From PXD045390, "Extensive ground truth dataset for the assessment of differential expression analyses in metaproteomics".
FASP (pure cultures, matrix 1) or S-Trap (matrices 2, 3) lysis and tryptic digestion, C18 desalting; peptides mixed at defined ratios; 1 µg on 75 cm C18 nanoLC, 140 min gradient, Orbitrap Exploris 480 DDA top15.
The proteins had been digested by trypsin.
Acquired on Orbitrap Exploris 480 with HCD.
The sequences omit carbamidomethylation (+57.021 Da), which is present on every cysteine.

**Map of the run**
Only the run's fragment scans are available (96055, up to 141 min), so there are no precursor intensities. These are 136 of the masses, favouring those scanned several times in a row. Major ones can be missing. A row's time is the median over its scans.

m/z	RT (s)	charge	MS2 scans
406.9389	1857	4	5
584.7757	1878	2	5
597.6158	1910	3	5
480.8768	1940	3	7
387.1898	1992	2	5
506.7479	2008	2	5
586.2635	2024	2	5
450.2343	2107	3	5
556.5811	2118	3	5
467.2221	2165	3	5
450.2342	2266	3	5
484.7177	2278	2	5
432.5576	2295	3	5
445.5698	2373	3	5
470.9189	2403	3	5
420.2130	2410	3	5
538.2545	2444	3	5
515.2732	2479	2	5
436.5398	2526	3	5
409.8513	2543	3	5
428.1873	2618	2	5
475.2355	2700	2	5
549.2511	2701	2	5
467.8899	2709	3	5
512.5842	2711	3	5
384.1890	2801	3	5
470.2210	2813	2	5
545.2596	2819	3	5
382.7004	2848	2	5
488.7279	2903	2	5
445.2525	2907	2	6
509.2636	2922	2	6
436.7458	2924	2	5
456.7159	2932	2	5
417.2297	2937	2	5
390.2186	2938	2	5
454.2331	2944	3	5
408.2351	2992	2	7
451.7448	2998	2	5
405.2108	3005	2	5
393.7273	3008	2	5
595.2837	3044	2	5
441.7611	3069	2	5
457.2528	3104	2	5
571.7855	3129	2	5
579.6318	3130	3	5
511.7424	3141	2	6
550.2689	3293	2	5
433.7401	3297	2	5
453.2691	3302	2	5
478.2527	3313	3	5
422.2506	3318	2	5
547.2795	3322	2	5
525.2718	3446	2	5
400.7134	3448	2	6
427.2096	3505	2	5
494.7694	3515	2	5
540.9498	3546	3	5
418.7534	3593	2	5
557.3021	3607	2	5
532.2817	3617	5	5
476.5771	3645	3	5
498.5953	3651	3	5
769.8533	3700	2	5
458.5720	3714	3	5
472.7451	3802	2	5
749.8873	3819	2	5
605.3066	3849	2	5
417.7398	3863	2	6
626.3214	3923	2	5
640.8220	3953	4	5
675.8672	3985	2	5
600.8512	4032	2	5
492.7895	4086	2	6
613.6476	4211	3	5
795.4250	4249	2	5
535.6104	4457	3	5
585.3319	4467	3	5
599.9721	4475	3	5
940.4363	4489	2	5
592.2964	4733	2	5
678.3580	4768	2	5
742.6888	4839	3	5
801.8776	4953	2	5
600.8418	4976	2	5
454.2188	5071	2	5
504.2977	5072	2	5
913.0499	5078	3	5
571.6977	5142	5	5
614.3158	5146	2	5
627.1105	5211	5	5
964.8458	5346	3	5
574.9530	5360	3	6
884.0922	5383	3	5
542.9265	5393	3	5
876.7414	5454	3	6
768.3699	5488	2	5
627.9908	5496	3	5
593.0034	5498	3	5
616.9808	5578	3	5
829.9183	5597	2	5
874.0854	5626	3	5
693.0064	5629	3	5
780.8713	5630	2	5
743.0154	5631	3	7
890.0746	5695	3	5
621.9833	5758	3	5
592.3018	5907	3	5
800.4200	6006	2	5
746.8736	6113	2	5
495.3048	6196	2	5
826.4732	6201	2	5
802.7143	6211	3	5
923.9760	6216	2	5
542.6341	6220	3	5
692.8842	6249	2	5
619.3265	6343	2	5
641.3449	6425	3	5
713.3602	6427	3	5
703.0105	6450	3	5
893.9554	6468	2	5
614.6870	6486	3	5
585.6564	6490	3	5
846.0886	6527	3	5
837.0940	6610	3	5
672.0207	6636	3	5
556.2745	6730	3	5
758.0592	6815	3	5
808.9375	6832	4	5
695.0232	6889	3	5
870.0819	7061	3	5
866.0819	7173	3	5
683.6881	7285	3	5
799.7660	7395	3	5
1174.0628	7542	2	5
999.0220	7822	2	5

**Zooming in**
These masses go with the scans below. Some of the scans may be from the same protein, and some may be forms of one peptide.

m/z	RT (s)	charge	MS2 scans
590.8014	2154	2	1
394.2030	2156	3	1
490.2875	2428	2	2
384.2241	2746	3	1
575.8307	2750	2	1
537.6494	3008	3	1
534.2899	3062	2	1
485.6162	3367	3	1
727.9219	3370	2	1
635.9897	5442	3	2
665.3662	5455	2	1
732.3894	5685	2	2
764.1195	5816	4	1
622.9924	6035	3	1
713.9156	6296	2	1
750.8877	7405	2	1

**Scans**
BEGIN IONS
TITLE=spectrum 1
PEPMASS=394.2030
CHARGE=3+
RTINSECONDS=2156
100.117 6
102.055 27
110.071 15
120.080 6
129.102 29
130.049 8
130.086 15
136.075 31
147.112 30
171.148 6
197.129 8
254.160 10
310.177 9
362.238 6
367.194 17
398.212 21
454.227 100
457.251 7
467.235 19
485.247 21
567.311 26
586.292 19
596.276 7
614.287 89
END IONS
Interpretation: RPSGSEISGYK
Conf.: 99%
Peaks accounted for: 454.227 y4, 614.287 b6, 136.075 Y immonium, 147.112 y1, 129.102 y1-H2O, 102.055 E immonium, 567.311 y5, 398.212 b4, 485.247 b5, 467.235 b5-H2O, 586.292 a6, 367.194 y3, 130.086 y1-NH3, 254.160 b2, 310.177 y2, 457.251 a5, 596.276 b6-H2O

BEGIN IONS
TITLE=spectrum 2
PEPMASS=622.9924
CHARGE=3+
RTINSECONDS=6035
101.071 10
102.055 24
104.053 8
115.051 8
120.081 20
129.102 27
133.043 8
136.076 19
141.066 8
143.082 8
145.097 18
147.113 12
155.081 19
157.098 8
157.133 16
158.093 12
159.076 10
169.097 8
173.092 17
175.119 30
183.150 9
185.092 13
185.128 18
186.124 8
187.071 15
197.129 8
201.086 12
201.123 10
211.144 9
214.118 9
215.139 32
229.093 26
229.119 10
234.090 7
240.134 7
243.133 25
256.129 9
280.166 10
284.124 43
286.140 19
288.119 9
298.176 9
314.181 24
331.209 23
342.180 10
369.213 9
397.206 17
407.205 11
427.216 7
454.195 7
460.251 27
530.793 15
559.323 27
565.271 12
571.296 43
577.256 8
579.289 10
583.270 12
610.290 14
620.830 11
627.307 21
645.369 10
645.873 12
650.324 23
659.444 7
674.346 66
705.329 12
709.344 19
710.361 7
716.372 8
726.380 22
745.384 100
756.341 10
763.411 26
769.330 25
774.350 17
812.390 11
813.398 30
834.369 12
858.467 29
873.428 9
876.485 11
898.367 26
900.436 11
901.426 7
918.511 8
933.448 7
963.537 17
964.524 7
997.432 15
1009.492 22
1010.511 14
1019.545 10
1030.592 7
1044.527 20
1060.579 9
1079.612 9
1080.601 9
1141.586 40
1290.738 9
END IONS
Interpretation: GGNIEGVVPGEIADVEGVR
Conf.: 99%
Peaks accounted for: 745.384 y7, 674.346 y6, 571.296 y11^2, 284.124 int PGE, 1141.586 y11, 175.119 y1, 858.467 y8, 559.323 y5, 460.251 y4, 229.093 b3, 102.055 E immonium, 314.181 y3-NH3, 331.209 y3, 726.380 b8, 1009.492 b11, 627.307 b7, 1044.527 y10, 286.140 int EGV, 709.344 b8-NH3, 397.206 int PGEI, 583.270 int PGEIAD, 158.093 y1-NH3, 620.830 y12^2, 280.166 y5^2, 342.180 b4, 115.051 b2, 454.195 b5-NH3
Apparently also in the isolation window: TAETELEVVEGM[Oxidation]QFDR (3+), giving 173.092 b2, 565.271 y4, 769.330 y6, 774.350 b7, 898.367 y7

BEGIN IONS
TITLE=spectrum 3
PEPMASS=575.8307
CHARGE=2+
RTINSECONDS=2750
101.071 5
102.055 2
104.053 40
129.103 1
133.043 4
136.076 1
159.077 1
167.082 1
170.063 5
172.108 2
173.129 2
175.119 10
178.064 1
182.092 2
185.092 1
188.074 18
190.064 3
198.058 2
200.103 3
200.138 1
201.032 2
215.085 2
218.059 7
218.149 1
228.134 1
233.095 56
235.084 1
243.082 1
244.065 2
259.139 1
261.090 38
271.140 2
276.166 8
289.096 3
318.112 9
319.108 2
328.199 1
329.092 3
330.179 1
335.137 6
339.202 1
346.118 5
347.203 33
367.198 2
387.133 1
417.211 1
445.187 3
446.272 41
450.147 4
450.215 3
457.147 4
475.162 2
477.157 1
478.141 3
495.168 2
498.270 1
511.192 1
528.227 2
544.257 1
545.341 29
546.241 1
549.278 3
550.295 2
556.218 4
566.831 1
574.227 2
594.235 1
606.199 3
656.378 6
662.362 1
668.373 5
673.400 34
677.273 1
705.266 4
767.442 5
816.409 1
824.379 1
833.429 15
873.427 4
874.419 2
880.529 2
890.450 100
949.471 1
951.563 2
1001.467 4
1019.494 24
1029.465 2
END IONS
Interpretation: QAALVAEHIAK
Conf.: 90%
Peaks accounted for: 668.373 y6, 101.071 a1, 767.442 y7, 200.103 b2, 951.563 y9, 367.198 b4-NH3, 102.055 E immonium, 880.529 y8, 172.108 a2, 182.092 b2-H2O, 271.140 b3, 200.138 y2-H2O, 566.831 precursor-H2O^2, 129.103 y1-H2O, 218.149 y2
Apparently also in the isolation window: MEGCQVVATR (2+), giving 175.119 y1, 261.090 b2, 276.166 y2, 318.112 b3, 347.203 y3, 446.272 y4, 478.141 b4, 545.341 y5, 606.199 b5, 673.400 y6, 705.266 b6, 833.429 y7, 890.450 y8, 1019.494 y9

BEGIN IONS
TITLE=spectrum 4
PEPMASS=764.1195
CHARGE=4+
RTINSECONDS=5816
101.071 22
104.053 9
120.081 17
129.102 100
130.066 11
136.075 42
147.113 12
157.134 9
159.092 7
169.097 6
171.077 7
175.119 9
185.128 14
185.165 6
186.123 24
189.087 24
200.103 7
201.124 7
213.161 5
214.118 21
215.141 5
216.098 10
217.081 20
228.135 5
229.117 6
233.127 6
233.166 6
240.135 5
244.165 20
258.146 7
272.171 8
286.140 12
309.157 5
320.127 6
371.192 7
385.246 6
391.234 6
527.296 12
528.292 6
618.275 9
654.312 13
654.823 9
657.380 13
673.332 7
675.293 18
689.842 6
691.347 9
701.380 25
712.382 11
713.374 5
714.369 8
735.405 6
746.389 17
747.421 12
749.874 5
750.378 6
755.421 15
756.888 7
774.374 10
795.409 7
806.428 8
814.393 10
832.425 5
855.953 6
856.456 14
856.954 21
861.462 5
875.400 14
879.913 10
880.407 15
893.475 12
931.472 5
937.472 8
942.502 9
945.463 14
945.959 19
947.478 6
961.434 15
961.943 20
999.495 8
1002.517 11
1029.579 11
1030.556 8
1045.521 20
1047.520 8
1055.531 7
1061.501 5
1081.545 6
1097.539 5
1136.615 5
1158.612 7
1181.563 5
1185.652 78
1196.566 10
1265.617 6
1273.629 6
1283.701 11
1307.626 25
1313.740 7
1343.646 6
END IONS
Interpretation: no confident match
A peptide near this m/z would explain some peaks: ALADLGLTVGPSDDGK (2+), giving 147.113 y1, 185.128 b2, 371.192 b4, 618.275 y6, 675.293 y7, 1045.521 y11, 1273.629 y13

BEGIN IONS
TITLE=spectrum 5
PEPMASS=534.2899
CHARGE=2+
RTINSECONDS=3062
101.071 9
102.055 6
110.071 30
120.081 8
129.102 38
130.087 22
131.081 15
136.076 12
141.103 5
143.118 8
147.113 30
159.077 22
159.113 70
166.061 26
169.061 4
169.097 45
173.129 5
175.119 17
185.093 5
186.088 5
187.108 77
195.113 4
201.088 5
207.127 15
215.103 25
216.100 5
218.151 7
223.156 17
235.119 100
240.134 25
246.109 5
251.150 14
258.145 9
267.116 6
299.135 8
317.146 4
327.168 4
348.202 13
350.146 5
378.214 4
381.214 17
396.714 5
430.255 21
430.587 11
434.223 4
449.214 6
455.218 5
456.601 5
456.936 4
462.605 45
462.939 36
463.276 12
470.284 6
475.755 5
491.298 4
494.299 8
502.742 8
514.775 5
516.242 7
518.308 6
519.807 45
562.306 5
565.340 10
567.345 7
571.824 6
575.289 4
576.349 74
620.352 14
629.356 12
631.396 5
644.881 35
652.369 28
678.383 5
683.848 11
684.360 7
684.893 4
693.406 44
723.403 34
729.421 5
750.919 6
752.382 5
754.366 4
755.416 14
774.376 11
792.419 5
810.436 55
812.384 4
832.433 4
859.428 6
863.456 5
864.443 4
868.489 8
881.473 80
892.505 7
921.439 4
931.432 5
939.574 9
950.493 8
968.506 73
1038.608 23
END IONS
Interpretation: VSASASALYAK
Conf.: 99%
Peaks accounted for: 881.473 y9, 187.108 b2, 968.506 y10, 159.113 a2, 810.436 y8, 169.097 b2-H2O, 129.102 y1-H2O, 723.403 y7, 147.113 y1, 652.369 y6, 240.134 b3-H2O, 130.087 y1-NH3, 381.214 y3, 136.076 Y immonium, 565.340 y5, 258.145 b3, 494.299 y4, 950.493 y10-H2O, 218.151 y2, 475.755 y10-H2O^2, 863.456 y9-H2O, 396.714 y8-H2O^2, 246.109 int SAS, 792.419 y8-H2O, 864.443 y9-NH3, 317.146 int SASA, 327.168 b4-H2O

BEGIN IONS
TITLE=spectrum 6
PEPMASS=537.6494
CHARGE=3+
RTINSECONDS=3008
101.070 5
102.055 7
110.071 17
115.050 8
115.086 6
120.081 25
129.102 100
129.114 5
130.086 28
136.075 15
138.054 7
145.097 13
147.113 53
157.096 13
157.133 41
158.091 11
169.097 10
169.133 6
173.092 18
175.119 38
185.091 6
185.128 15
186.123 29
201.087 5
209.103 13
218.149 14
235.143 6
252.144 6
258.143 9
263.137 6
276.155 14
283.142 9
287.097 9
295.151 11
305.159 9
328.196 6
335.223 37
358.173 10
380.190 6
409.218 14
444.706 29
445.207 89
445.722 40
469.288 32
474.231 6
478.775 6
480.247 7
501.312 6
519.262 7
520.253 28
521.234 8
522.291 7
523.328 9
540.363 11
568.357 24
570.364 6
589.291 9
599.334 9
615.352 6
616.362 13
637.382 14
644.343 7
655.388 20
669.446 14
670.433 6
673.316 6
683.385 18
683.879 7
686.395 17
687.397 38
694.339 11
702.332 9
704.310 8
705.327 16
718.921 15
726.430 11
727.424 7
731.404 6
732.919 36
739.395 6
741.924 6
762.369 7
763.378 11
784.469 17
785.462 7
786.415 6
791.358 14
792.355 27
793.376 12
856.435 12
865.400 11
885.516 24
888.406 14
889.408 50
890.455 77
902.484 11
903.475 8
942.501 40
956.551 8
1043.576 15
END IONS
Interpretation: RLGAAVSATDVRPAVK
Conf.: 99%
Peaks accounted for: 129.102 y1-H2O, 147.113 y1, 942.501 b10, 335.223 y6^2, 732.919 b15^2, 469.288 b5, 130.086 y1-NH3, 568.357 b6, 885.516 y8, 655.388 b7, 683.385 b14^2, 784.469 y7, 718.921 y15-H2O^2, 1043.576 y10, 669.446 y6, 637.382 b7-H2O, 726.430 b8, 540.363 a6, 599.334 b12^2, 258.143 int AVS, 956.551 y9, 522.291 y10^2, 570.364 y5, 478.775 y9^2, 235.143 b5^2, 328.196 b7^2, 129.114 a1
Apparently also in the isolation window: GGDGVANAAALR (2+), giving 115.050 b2, 175.119 y1, 287.097 b4, 501.312 y5, 615.352 y6, 686.395 y7, 785.462 y8

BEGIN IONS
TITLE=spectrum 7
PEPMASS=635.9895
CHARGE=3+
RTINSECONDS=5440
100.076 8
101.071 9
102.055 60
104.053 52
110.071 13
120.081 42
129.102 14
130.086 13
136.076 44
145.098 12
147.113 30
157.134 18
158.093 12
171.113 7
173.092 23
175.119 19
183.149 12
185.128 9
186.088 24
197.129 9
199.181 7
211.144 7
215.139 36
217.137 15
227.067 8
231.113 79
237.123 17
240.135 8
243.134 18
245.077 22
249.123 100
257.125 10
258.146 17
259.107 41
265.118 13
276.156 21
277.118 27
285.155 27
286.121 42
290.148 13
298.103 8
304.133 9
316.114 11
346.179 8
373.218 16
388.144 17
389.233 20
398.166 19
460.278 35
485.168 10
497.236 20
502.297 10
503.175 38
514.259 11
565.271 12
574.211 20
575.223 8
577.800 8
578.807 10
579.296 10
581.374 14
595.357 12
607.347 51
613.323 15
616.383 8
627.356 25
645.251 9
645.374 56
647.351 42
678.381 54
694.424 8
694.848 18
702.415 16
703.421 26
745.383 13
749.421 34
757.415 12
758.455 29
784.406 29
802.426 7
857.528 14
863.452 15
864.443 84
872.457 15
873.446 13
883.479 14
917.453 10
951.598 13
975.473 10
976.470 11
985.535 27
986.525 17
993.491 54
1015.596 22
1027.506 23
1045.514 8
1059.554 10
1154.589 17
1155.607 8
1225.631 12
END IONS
Interpretation: ATMLTYAGDVVHPAFGGAK
Conf.: 99%
Peaks accounted for: 104.053 M immonium, 136.076 Y immonium, 286.121 b3-H2O, 647.351 y7, 120.081 F immonium, 147.113 y1, 784.406 y8, 186.088 int GGA, 173.092 b2, 694.848 y14^2, 258.146 y3-NH3, 1154.589 y12, 613.323 y13^2, 883.479 y9, 129.102 y1-H2O, 745.383 y15^2, 110.071 H immonium, 130.086 y1-NH3, 1225.631 y13, 145.098 a2, 304.133 b3, 577.800 y12^2, 346.179 int TML, 240.135 y5^2
Apparently also in the isolation window: QQSAVIPLLM[Oxidation]R (2+), giving 175.119 y1, 257.125 b2, 514.259 b5, 645.374 y5, 758.455 y6, 857.528 y7, 1015.596 y9

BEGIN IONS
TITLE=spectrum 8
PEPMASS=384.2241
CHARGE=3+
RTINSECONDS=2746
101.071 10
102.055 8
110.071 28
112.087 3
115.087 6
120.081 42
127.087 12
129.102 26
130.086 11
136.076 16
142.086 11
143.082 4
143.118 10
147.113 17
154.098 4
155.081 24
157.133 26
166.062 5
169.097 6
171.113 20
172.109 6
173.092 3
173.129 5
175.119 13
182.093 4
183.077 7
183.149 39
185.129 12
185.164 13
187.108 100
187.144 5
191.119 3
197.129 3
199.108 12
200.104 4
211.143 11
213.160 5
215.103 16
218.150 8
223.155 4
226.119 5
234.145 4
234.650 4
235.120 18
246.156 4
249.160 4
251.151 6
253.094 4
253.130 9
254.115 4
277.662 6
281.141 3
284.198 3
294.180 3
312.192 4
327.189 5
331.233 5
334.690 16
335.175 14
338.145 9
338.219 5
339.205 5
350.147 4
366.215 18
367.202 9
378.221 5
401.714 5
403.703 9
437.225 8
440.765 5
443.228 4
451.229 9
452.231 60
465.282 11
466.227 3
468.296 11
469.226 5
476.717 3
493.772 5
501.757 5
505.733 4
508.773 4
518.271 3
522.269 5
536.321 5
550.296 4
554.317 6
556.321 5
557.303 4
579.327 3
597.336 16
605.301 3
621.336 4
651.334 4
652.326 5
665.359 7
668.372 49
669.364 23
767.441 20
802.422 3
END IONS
The same neutral mass as scan 3, in a different charge state and at about the same time. Recurring here: that scan's b2, y2, y6 and y7.
Interpretation: QAALVAEHIAK
Conf.: 99%
Peaks accounted for: 668.372 y6, 110.071 H immonium, 129.102 y1-H2O, 767.441 y7, 366.215 b4-H2O, 147.113 y1, 597.336 y5, 334.690 y6^2, 465.282 b5-H2O, 468.296 y4, 130.086 y1-NH3, 101.071 a1, 253.130 b3-H2O, 338.145 int AEH, 451.229 int AEHI, 367.202 b4-NH3, 102.055 E immonium, 218.150 y2, 183.077 b2-NH3, 665.359 b7-H2O, 172.109 a2, 493.772 b10-H2O^2, 331.233 y3, 401.714 b8-H2O^2, 378.221 precursor-H2O^3, 536.321 b6-H2O, 440.765 y8^2, 254.115 b3-NH3, 182.093 b2-H2O, 200.104 b2, 234.650 y4^2, 284.198 int ALV, 802.422 b8-H2O, 579.327 y5-H2O, 294.180 y8^3

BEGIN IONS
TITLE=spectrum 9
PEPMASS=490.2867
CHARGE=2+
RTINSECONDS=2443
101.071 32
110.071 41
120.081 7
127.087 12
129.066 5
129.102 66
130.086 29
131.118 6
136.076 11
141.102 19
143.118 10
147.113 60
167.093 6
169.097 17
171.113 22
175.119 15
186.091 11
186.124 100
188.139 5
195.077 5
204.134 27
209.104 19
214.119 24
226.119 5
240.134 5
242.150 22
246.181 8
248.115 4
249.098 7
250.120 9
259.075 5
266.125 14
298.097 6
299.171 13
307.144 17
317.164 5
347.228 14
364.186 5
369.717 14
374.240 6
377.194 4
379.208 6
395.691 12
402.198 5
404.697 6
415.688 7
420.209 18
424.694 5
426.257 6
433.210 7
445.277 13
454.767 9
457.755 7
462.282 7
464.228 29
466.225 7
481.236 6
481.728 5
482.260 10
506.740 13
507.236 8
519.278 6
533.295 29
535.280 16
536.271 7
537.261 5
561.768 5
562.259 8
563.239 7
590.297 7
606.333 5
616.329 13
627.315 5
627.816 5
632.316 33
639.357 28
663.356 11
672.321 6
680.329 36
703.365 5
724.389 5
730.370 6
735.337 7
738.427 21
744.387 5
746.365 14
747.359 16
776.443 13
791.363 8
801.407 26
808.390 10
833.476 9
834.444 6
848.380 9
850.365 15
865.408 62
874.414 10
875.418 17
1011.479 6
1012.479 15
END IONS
Interpretation: HQLLNAGVK
Conf.: 80%
Peaks accounted for: 129.102 y1-H2O, 147.113 y1, 110.071 H immonium, 101.071 Q immonium, 130.086 y1-NH3, 266.125 b2, 246.181 y2, 249.098 b2-NH3, 379.208 b3, 374.240 y4, 606.333 b5, 248.115 b2-H2O
Apparently also in the isolation window: NVIQHQNPAGMTR (3+), giving 175.119 y1, 214.119 b2, 464.228 y4, 632.316 y6, 746.365 y7, 874.414 y8, 1011.479 y9

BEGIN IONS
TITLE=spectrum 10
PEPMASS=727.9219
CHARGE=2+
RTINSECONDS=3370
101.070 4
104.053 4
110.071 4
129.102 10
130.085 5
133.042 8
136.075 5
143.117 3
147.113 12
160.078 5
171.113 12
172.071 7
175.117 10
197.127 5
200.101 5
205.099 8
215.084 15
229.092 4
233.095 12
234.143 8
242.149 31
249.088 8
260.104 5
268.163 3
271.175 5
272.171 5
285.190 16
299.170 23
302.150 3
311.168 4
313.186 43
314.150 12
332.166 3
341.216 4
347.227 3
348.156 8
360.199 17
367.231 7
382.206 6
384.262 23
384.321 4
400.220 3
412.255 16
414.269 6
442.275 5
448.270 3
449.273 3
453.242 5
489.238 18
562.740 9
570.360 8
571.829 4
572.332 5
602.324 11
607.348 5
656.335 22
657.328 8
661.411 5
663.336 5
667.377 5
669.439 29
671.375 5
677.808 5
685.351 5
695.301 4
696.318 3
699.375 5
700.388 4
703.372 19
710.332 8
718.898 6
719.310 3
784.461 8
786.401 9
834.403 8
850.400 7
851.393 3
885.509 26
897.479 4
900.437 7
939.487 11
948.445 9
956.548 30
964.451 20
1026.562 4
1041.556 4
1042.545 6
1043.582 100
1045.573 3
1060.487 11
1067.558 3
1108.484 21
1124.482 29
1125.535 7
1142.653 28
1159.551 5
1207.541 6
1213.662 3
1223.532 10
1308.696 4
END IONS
Compared with scan 6, this peptide measures about 156.10 Da lighter. The peaks in common include that scan's y1, y6, y7, y8, y9 and y10. Moved by the same mass: scan 6's b5 to 313.186 (b4 here), b6 to 412.255 (b5 here), b10 to 786.401 (b9 here), y5 to 414.269 (y4 here).
Interpretation: LGAAVSATDVRPAVK
Conf.: 99%
Peaks accounted for: 1043.582 y10, 313.186 b4, 242.149 b3, 956.548 y9, 669.439 y6, 1142.653 y11, 885.509 y8, 299.170 int GAAV, 384.262 a5, 285.190 a4, 412.255 b5, 147.113 y1, 171.113 b2, 129.102 y1-H2O, 786.401 b9, 784.461 y7, 414.269 y4, 200.101 int GAA, 130.085 y1-NH3, 607.348 y12^2, 572.332 y11^2 isotope, 671.375 b8, 1041.556 b11, 571.829 y11^2, 1026.562 y10-NH3, 268.163 int PAV, 143.117 a2
Apparently also in the isolation window: MTVCNM[Oxidation]TIEGGAR (2+), giving 175.117 y1, 233.095 b2, 332.166 b3, 360.199 y4, 489.238 y5, 602.324 y6, 703.372 y7, 964.451 y9, 1124.482 y10

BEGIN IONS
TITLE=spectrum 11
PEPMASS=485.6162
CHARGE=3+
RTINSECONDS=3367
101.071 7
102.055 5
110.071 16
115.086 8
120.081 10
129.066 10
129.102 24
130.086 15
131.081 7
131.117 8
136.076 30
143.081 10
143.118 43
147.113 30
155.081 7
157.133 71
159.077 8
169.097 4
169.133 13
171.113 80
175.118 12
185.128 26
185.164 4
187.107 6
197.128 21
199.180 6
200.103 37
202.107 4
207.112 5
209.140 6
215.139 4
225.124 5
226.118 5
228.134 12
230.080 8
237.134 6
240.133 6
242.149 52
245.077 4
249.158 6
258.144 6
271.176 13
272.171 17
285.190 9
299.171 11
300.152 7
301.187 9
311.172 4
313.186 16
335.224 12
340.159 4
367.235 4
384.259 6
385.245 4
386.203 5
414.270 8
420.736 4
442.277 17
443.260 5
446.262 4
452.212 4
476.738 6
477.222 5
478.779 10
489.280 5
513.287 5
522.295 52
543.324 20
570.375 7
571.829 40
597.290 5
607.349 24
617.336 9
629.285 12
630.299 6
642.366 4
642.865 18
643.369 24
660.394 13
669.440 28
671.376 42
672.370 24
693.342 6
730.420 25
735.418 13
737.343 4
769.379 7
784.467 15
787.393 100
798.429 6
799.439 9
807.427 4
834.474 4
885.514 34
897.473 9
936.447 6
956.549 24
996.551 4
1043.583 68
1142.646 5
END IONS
The same neutral mass as scan 10, at another charge and at about the same time. Shared peaks include that scan's y6, y7, y8, y9, y10, y11, y11^2 and y12^2.
Interpretation: LGAAVSATDVRPAVK
Conf.: 99%
Peaks accounted for: 171.113 b2, 1043.583 y10, 522.295 y10^2, 242.149 b3, 143.118 a2, 671.376 b8, 571.829 y11^2, 200.103 int GAA, 885.514 y8, 147.113 y1, 669.440 y6, 607.349 y12^2, 129.102 y1-H2O, 956.549 y9, 643.369 y13^2 isotope, 642.865 y13^2, 313.186 b4, 784.467 y7, 130.086 y1-NH3, 335.224 y6^2, 299.171 int GAAV, 143.081 int AA, 478.779 y9^2, 129.066 int GA, 285.190 a4, 159.077 int SA, 414.270 y4, 115.086 int AA-CO, 131.081 int SA-CO, 570.375 y5, 101.071 int GA-CO, 258.144 int AVS, 187.107 int VS, 240.133 int AVS-H2O, 1142.646 y11, 513.287 y10-H2O^2, 443.260 y8^2, 169.097 int PA

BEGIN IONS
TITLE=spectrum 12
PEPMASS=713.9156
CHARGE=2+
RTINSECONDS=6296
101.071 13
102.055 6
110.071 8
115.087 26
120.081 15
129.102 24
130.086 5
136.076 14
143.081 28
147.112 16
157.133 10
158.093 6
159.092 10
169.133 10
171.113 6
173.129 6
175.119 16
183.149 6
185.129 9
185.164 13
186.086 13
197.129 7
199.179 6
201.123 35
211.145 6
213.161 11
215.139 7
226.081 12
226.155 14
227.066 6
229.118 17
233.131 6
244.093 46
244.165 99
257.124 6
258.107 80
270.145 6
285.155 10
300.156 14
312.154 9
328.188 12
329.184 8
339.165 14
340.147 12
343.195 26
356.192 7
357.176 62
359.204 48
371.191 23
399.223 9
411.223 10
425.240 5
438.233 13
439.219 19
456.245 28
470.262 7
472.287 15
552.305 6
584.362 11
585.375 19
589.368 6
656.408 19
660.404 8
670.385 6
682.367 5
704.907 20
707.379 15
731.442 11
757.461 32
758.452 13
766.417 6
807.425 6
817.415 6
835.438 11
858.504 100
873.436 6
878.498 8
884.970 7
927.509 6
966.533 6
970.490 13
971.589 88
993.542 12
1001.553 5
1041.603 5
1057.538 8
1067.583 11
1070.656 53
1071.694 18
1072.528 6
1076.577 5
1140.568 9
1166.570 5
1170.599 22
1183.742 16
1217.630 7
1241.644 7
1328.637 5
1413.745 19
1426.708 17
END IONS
Interpretation: QDIVITTALIPSR
Conf.: 99%
Peaks accounted for: 858.504 y8, 971.589 y9, 357.176 b3, 1070.656 y10, 359.204 y3, 244.093 b2, 201.123 int DI-CO, 757.461 y7, 456.245 b4, 704.907 precursor-H2O^2, 439.219 b4-NH3, 656.408 y6, 585.375 y5, 229.118 int DI, 1183.742 y11, 175.119 y1, 472.287 y4, 339.165 b3-H2O, 185.164 int IV-CO, 438.233 b4-H2O, 101.071 a1, 328.188 int DIV, 226.081 b2-H2O, 340.147 b3-NH3, 213.161 int IV, 157.133 int AL-CO, 185.129 int AL, 329.184 a3, 215.139 int IT, 197.129 int IT-H2O, 211.145 int IP, 183.149 int IP-CO, 158.093 y1-NH3, 552.305 b5-NH3, 227.066 b2-NH3
Apparently also in the isolation window: AADIVANAPVTDHNFFLVPK (3+), giving 143.081 b2, 147.112 y1, 244.165 y2, 258.107 b3, 371.191 b4, 470.262 b5, 1001.553 y8, 1217.630 y10, 1413.745 y12

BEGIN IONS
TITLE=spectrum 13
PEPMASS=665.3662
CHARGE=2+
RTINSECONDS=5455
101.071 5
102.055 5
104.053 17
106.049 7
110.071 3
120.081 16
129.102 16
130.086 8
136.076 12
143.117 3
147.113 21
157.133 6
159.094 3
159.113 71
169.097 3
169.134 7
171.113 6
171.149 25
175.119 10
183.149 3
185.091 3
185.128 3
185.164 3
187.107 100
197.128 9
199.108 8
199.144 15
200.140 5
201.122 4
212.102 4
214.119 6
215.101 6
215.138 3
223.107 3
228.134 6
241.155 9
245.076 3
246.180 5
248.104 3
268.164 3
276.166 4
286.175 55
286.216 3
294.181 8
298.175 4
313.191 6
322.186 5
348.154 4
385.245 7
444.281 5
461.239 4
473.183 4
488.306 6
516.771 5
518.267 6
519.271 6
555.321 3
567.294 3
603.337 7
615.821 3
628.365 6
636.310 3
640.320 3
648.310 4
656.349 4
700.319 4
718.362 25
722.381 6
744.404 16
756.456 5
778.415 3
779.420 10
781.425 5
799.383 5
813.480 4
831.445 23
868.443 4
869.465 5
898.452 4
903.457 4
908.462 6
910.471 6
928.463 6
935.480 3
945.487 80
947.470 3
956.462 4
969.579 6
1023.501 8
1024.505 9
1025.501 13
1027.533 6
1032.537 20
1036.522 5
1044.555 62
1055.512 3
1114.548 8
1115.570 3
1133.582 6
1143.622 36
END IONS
Interpretation: SVVVNLDDELVK
Conf.: 99%
Peaks accounted for: 187.107 b2, 945.487 y8, 159.113 a2, 1044.555 y9, 286.175 b3, 1143.622 y10, 171.149 int VV-CO, 718.362 y6, 831.445 y7, 147.113 y1, 129.102 y1-H2O, 199.144 int VV, 130.086 y1-NH3, 385.245 b4, 603.337 y5, 928.463 y8-NH3, 1027.533 y9-NH3, 488.306 y4, 228.134 int NL, 214.119 int VN, 200.140 int NL-CO, 102.055 E immonium, 246.180 y2, 245.076 int DE, 268.164 b3-H2O, 169.097 b2-H2O

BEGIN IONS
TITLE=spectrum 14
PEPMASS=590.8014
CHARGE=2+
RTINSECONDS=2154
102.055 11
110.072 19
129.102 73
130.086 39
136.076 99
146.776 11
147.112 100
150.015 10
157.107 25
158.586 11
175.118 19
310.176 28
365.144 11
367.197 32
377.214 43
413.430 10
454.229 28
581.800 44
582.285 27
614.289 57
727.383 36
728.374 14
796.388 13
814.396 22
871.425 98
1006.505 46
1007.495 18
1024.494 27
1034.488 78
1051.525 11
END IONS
Same neutral mass as scan 1, in a different charge state and at about the same time. Recurring here: that scan's b6, y1, y2, y3 and y4.
Interpretation: RPSGSEISGYK
Conf.: 99%
Peaks accounted for: 147.112 y1, 136.076 Y immonium, 871.425 b9, 1034.488 b10, 129.102 y1-H2O, 614.289 b6, 581.800 precursor-H2O^2, 130.086 y1-NH3, 367.197 y3, 454.229 y4, 310.176 y2, 582.285 precursor-NH3^2, 1024.494 y10, 796.388 b8-H2O, 102.055 E immonium

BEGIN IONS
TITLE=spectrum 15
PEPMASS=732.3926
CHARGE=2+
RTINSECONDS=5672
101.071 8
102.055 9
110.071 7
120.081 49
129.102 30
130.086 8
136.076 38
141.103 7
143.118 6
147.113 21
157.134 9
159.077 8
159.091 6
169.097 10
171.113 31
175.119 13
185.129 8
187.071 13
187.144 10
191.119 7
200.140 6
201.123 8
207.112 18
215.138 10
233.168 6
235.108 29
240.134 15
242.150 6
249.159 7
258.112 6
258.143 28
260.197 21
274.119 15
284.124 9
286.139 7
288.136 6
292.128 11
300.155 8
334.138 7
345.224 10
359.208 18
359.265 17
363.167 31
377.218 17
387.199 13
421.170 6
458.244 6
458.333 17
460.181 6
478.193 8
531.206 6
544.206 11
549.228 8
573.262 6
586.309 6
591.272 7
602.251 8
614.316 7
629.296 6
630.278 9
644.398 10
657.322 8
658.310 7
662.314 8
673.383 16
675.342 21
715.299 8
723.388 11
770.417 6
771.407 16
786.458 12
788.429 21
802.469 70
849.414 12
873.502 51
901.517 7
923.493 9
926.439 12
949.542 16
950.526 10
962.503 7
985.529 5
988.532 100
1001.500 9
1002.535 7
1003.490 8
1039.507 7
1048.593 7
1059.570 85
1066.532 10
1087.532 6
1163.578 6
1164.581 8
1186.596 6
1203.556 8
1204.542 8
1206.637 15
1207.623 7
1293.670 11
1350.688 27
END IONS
Interpretation: IGSFADAASADVVLK
Conf.: 99%
Peaks accounted for: 988.532 y10, 1059.570 y11, 802.469 y8, 873.502 y9, 120.081 F immonium, 171.113 b2, 363.167 int GSFA, 129.102 y1-H2O, 235.108 int SF, 258.143 b3, 1350.688 y14, 147.113 y1, 260.197 y2, 207.112 int SF-CO, 458.333 y4, 359.265 y3, 1206.637 y12, 274.119 int GSF-H2O, 240.134 b3-H2O, 187.071 int AD, 387.199 b4-H2O, 723.388 precursor-H2O^2, 292.128 int GSF, 1293.670 y13, 644.398 y6, 662.314 b7, 130.086 y1-NH3, 159.077 int AS, 334.138 int FAD, 286.139 int ADV, 591.272 b6, 143.118 a2, 421.170 int SFAD, 458.244 b5-H2O, 573.262 b6-H2O

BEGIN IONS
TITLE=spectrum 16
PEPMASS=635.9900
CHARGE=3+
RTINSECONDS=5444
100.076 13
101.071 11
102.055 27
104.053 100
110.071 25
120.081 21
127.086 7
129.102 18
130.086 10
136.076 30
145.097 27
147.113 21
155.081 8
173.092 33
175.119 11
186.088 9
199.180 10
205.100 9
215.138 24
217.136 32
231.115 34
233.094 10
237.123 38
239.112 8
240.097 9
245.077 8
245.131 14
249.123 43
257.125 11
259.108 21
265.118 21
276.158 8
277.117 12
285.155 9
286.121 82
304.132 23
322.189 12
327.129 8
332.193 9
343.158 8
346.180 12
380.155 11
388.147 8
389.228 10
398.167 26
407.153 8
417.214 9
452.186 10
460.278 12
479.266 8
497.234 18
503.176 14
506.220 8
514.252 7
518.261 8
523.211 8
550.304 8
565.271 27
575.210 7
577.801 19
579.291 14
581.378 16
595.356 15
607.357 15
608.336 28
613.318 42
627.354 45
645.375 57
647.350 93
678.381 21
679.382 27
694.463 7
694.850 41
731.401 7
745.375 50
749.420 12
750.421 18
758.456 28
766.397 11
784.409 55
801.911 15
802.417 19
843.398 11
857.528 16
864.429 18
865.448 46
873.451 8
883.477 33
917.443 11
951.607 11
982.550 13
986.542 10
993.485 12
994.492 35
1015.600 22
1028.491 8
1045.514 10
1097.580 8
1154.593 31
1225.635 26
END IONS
The same precursor as scan 7 and at about the same time. The peaks in common include scan 7's y8, y9, y12, y12^2, y13, y13^2, y14^2 and y15^2.
Interpretation: ATMLTYAGDVVHPAFGGAK
Conf.: 99%
Peaks accounted for: 104.053 M immonium, 647.350 y7, 286.121 b3-H2O, 784.409 y8, 745.375 y15^2, 613.318 y13^2, 694.850 y14^2, 237.123 int TY-CO, 173.092 b2, 883.477 y9, 217.136 int ML-CO, 1154.593 y12, 136.076 Y immonium, 145.097 a2, 1225.635 y13, 110.071 H immonium, 215.138 int LT, 304.132 b3, 265.118 int TY, 147.113 y1, 120.081 F immonium, 802.417 y16^2 isotope, 577.801 y12^2, 129.102 y1-H2O, 801.911 y16^2, 245.131 int ML, 982.550 y10, 346.180 int TML, 233.094 int TM, 130.086 y1-NH3, 332.193 y4, 205.100 int TM-CO, 186.088 int GGA, 417.214 b4, 407.153 int YAGD, 479.266 y5, 1097.580 y11, 343.158 int AGDV, 518.261 b5, 155.081 b2-H2O
Apparently also in the isolation window: QQSAVIPLLM[Oxidation]R (2+), giving 175.119 y1, 257.125 b2, 645.375 y5, 758.456 y6, 857.528 y7, 1015.600 y9

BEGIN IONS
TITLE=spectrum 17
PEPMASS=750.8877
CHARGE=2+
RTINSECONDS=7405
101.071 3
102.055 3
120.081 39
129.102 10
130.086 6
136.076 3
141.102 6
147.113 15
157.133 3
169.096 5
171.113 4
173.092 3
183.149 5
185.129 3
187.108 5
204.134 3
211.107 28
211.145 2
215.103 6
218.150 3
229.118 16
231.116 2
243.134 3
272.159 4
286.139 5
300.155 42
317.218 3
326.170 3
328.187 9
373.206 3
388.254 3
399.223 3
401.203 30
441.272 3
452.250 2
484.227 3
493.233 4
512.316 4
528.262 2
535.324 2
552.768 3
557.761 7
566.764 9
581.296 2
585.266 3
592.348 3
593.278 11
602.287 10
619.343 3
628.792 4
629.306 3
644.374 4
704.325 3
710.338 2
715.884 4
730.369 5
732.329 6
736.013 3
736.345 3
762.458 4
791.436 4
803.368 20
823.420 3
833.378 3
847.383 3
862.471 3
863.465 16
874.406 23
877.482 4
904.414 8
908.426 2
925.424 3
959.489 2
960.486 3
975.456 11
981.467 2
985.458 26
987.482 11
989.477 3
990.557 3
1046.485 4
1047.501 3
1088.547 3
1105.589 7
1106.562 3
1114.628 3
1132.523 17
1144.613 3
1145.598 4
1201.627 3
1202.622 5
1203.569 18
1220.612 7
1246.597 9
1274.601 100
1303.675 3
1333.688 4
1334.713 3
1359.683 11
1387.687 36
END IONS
Interpretation: LDVAISGMSGLGHGGK with an M+2 precursor
Conf.: 40%
Peaks accounted for: 211.107 b2-H2O, 229.118 b2, 147.113 y1, 129.102 y1-H2O, 328.187 b3, 1220.612 b13-H2O, 130.086 y1-NH3, 187.108 y2-NH3, 204.134 y2, 399.223 b4

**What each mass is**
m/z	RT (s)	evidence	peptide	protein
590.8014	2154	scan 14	RPSGSEISGYK	pntAA
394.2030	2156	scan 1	RPSGSEISGYK	pntAA
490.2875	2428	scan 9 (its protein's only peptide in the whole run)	HQLLNAGVK (uncertain)	TonB-dependent receptor (A0A6I0SAJ5), if the peptide is right (rests on one peptide)
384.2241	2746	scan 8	QAALVAEHIAK	pntAA
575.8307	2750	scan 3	QAALVAEHIAK	pntAA
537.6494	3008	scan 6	RLGAAVSATDVRPAVK	pntAA
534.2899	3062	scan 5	VSASASALYAK	pntAA
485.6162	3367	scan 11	LGAAVSATDVRPAVK	pntAA
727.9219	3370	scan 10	LGAAVSATDVRPAVK	pntAA
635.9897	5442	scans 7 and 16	ATMLTYAGDVVHPAFGGAK	pntAA
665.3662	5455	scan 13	SVVVNLDDELVK	pntAA
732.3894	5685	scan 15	IGSFADAASADVVLK	pntAA
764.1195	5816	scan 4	unassigned	-
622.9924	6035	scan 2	GGNIEGVVPGEIADVEGVR	pntAA
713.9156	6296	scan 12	QDIVITTALIPSR	pntAA
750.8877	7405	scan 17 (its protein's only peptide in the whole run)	LDVAISGMSGLGHGGK with an M+2 precursor (only a guess)	TonB-dependent receptor (A0A6I0SAJ5), if the peptide is right (rests on one peptide)

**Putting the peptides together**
- Scans 1, 2, 3, 5, 6, 7, 8, 10, 11, 12, 13, 14, 15 and 16: 10 peptides of proton-translocating NAD(P)(+) transhydrogenase (pntAA, Q1MBQ8, Rhizobium johnstonii). These scans cover residues 59-73, 76-86, 188-203, 242-265, 293-311, 322-332 and 348-378 of its 382 residues.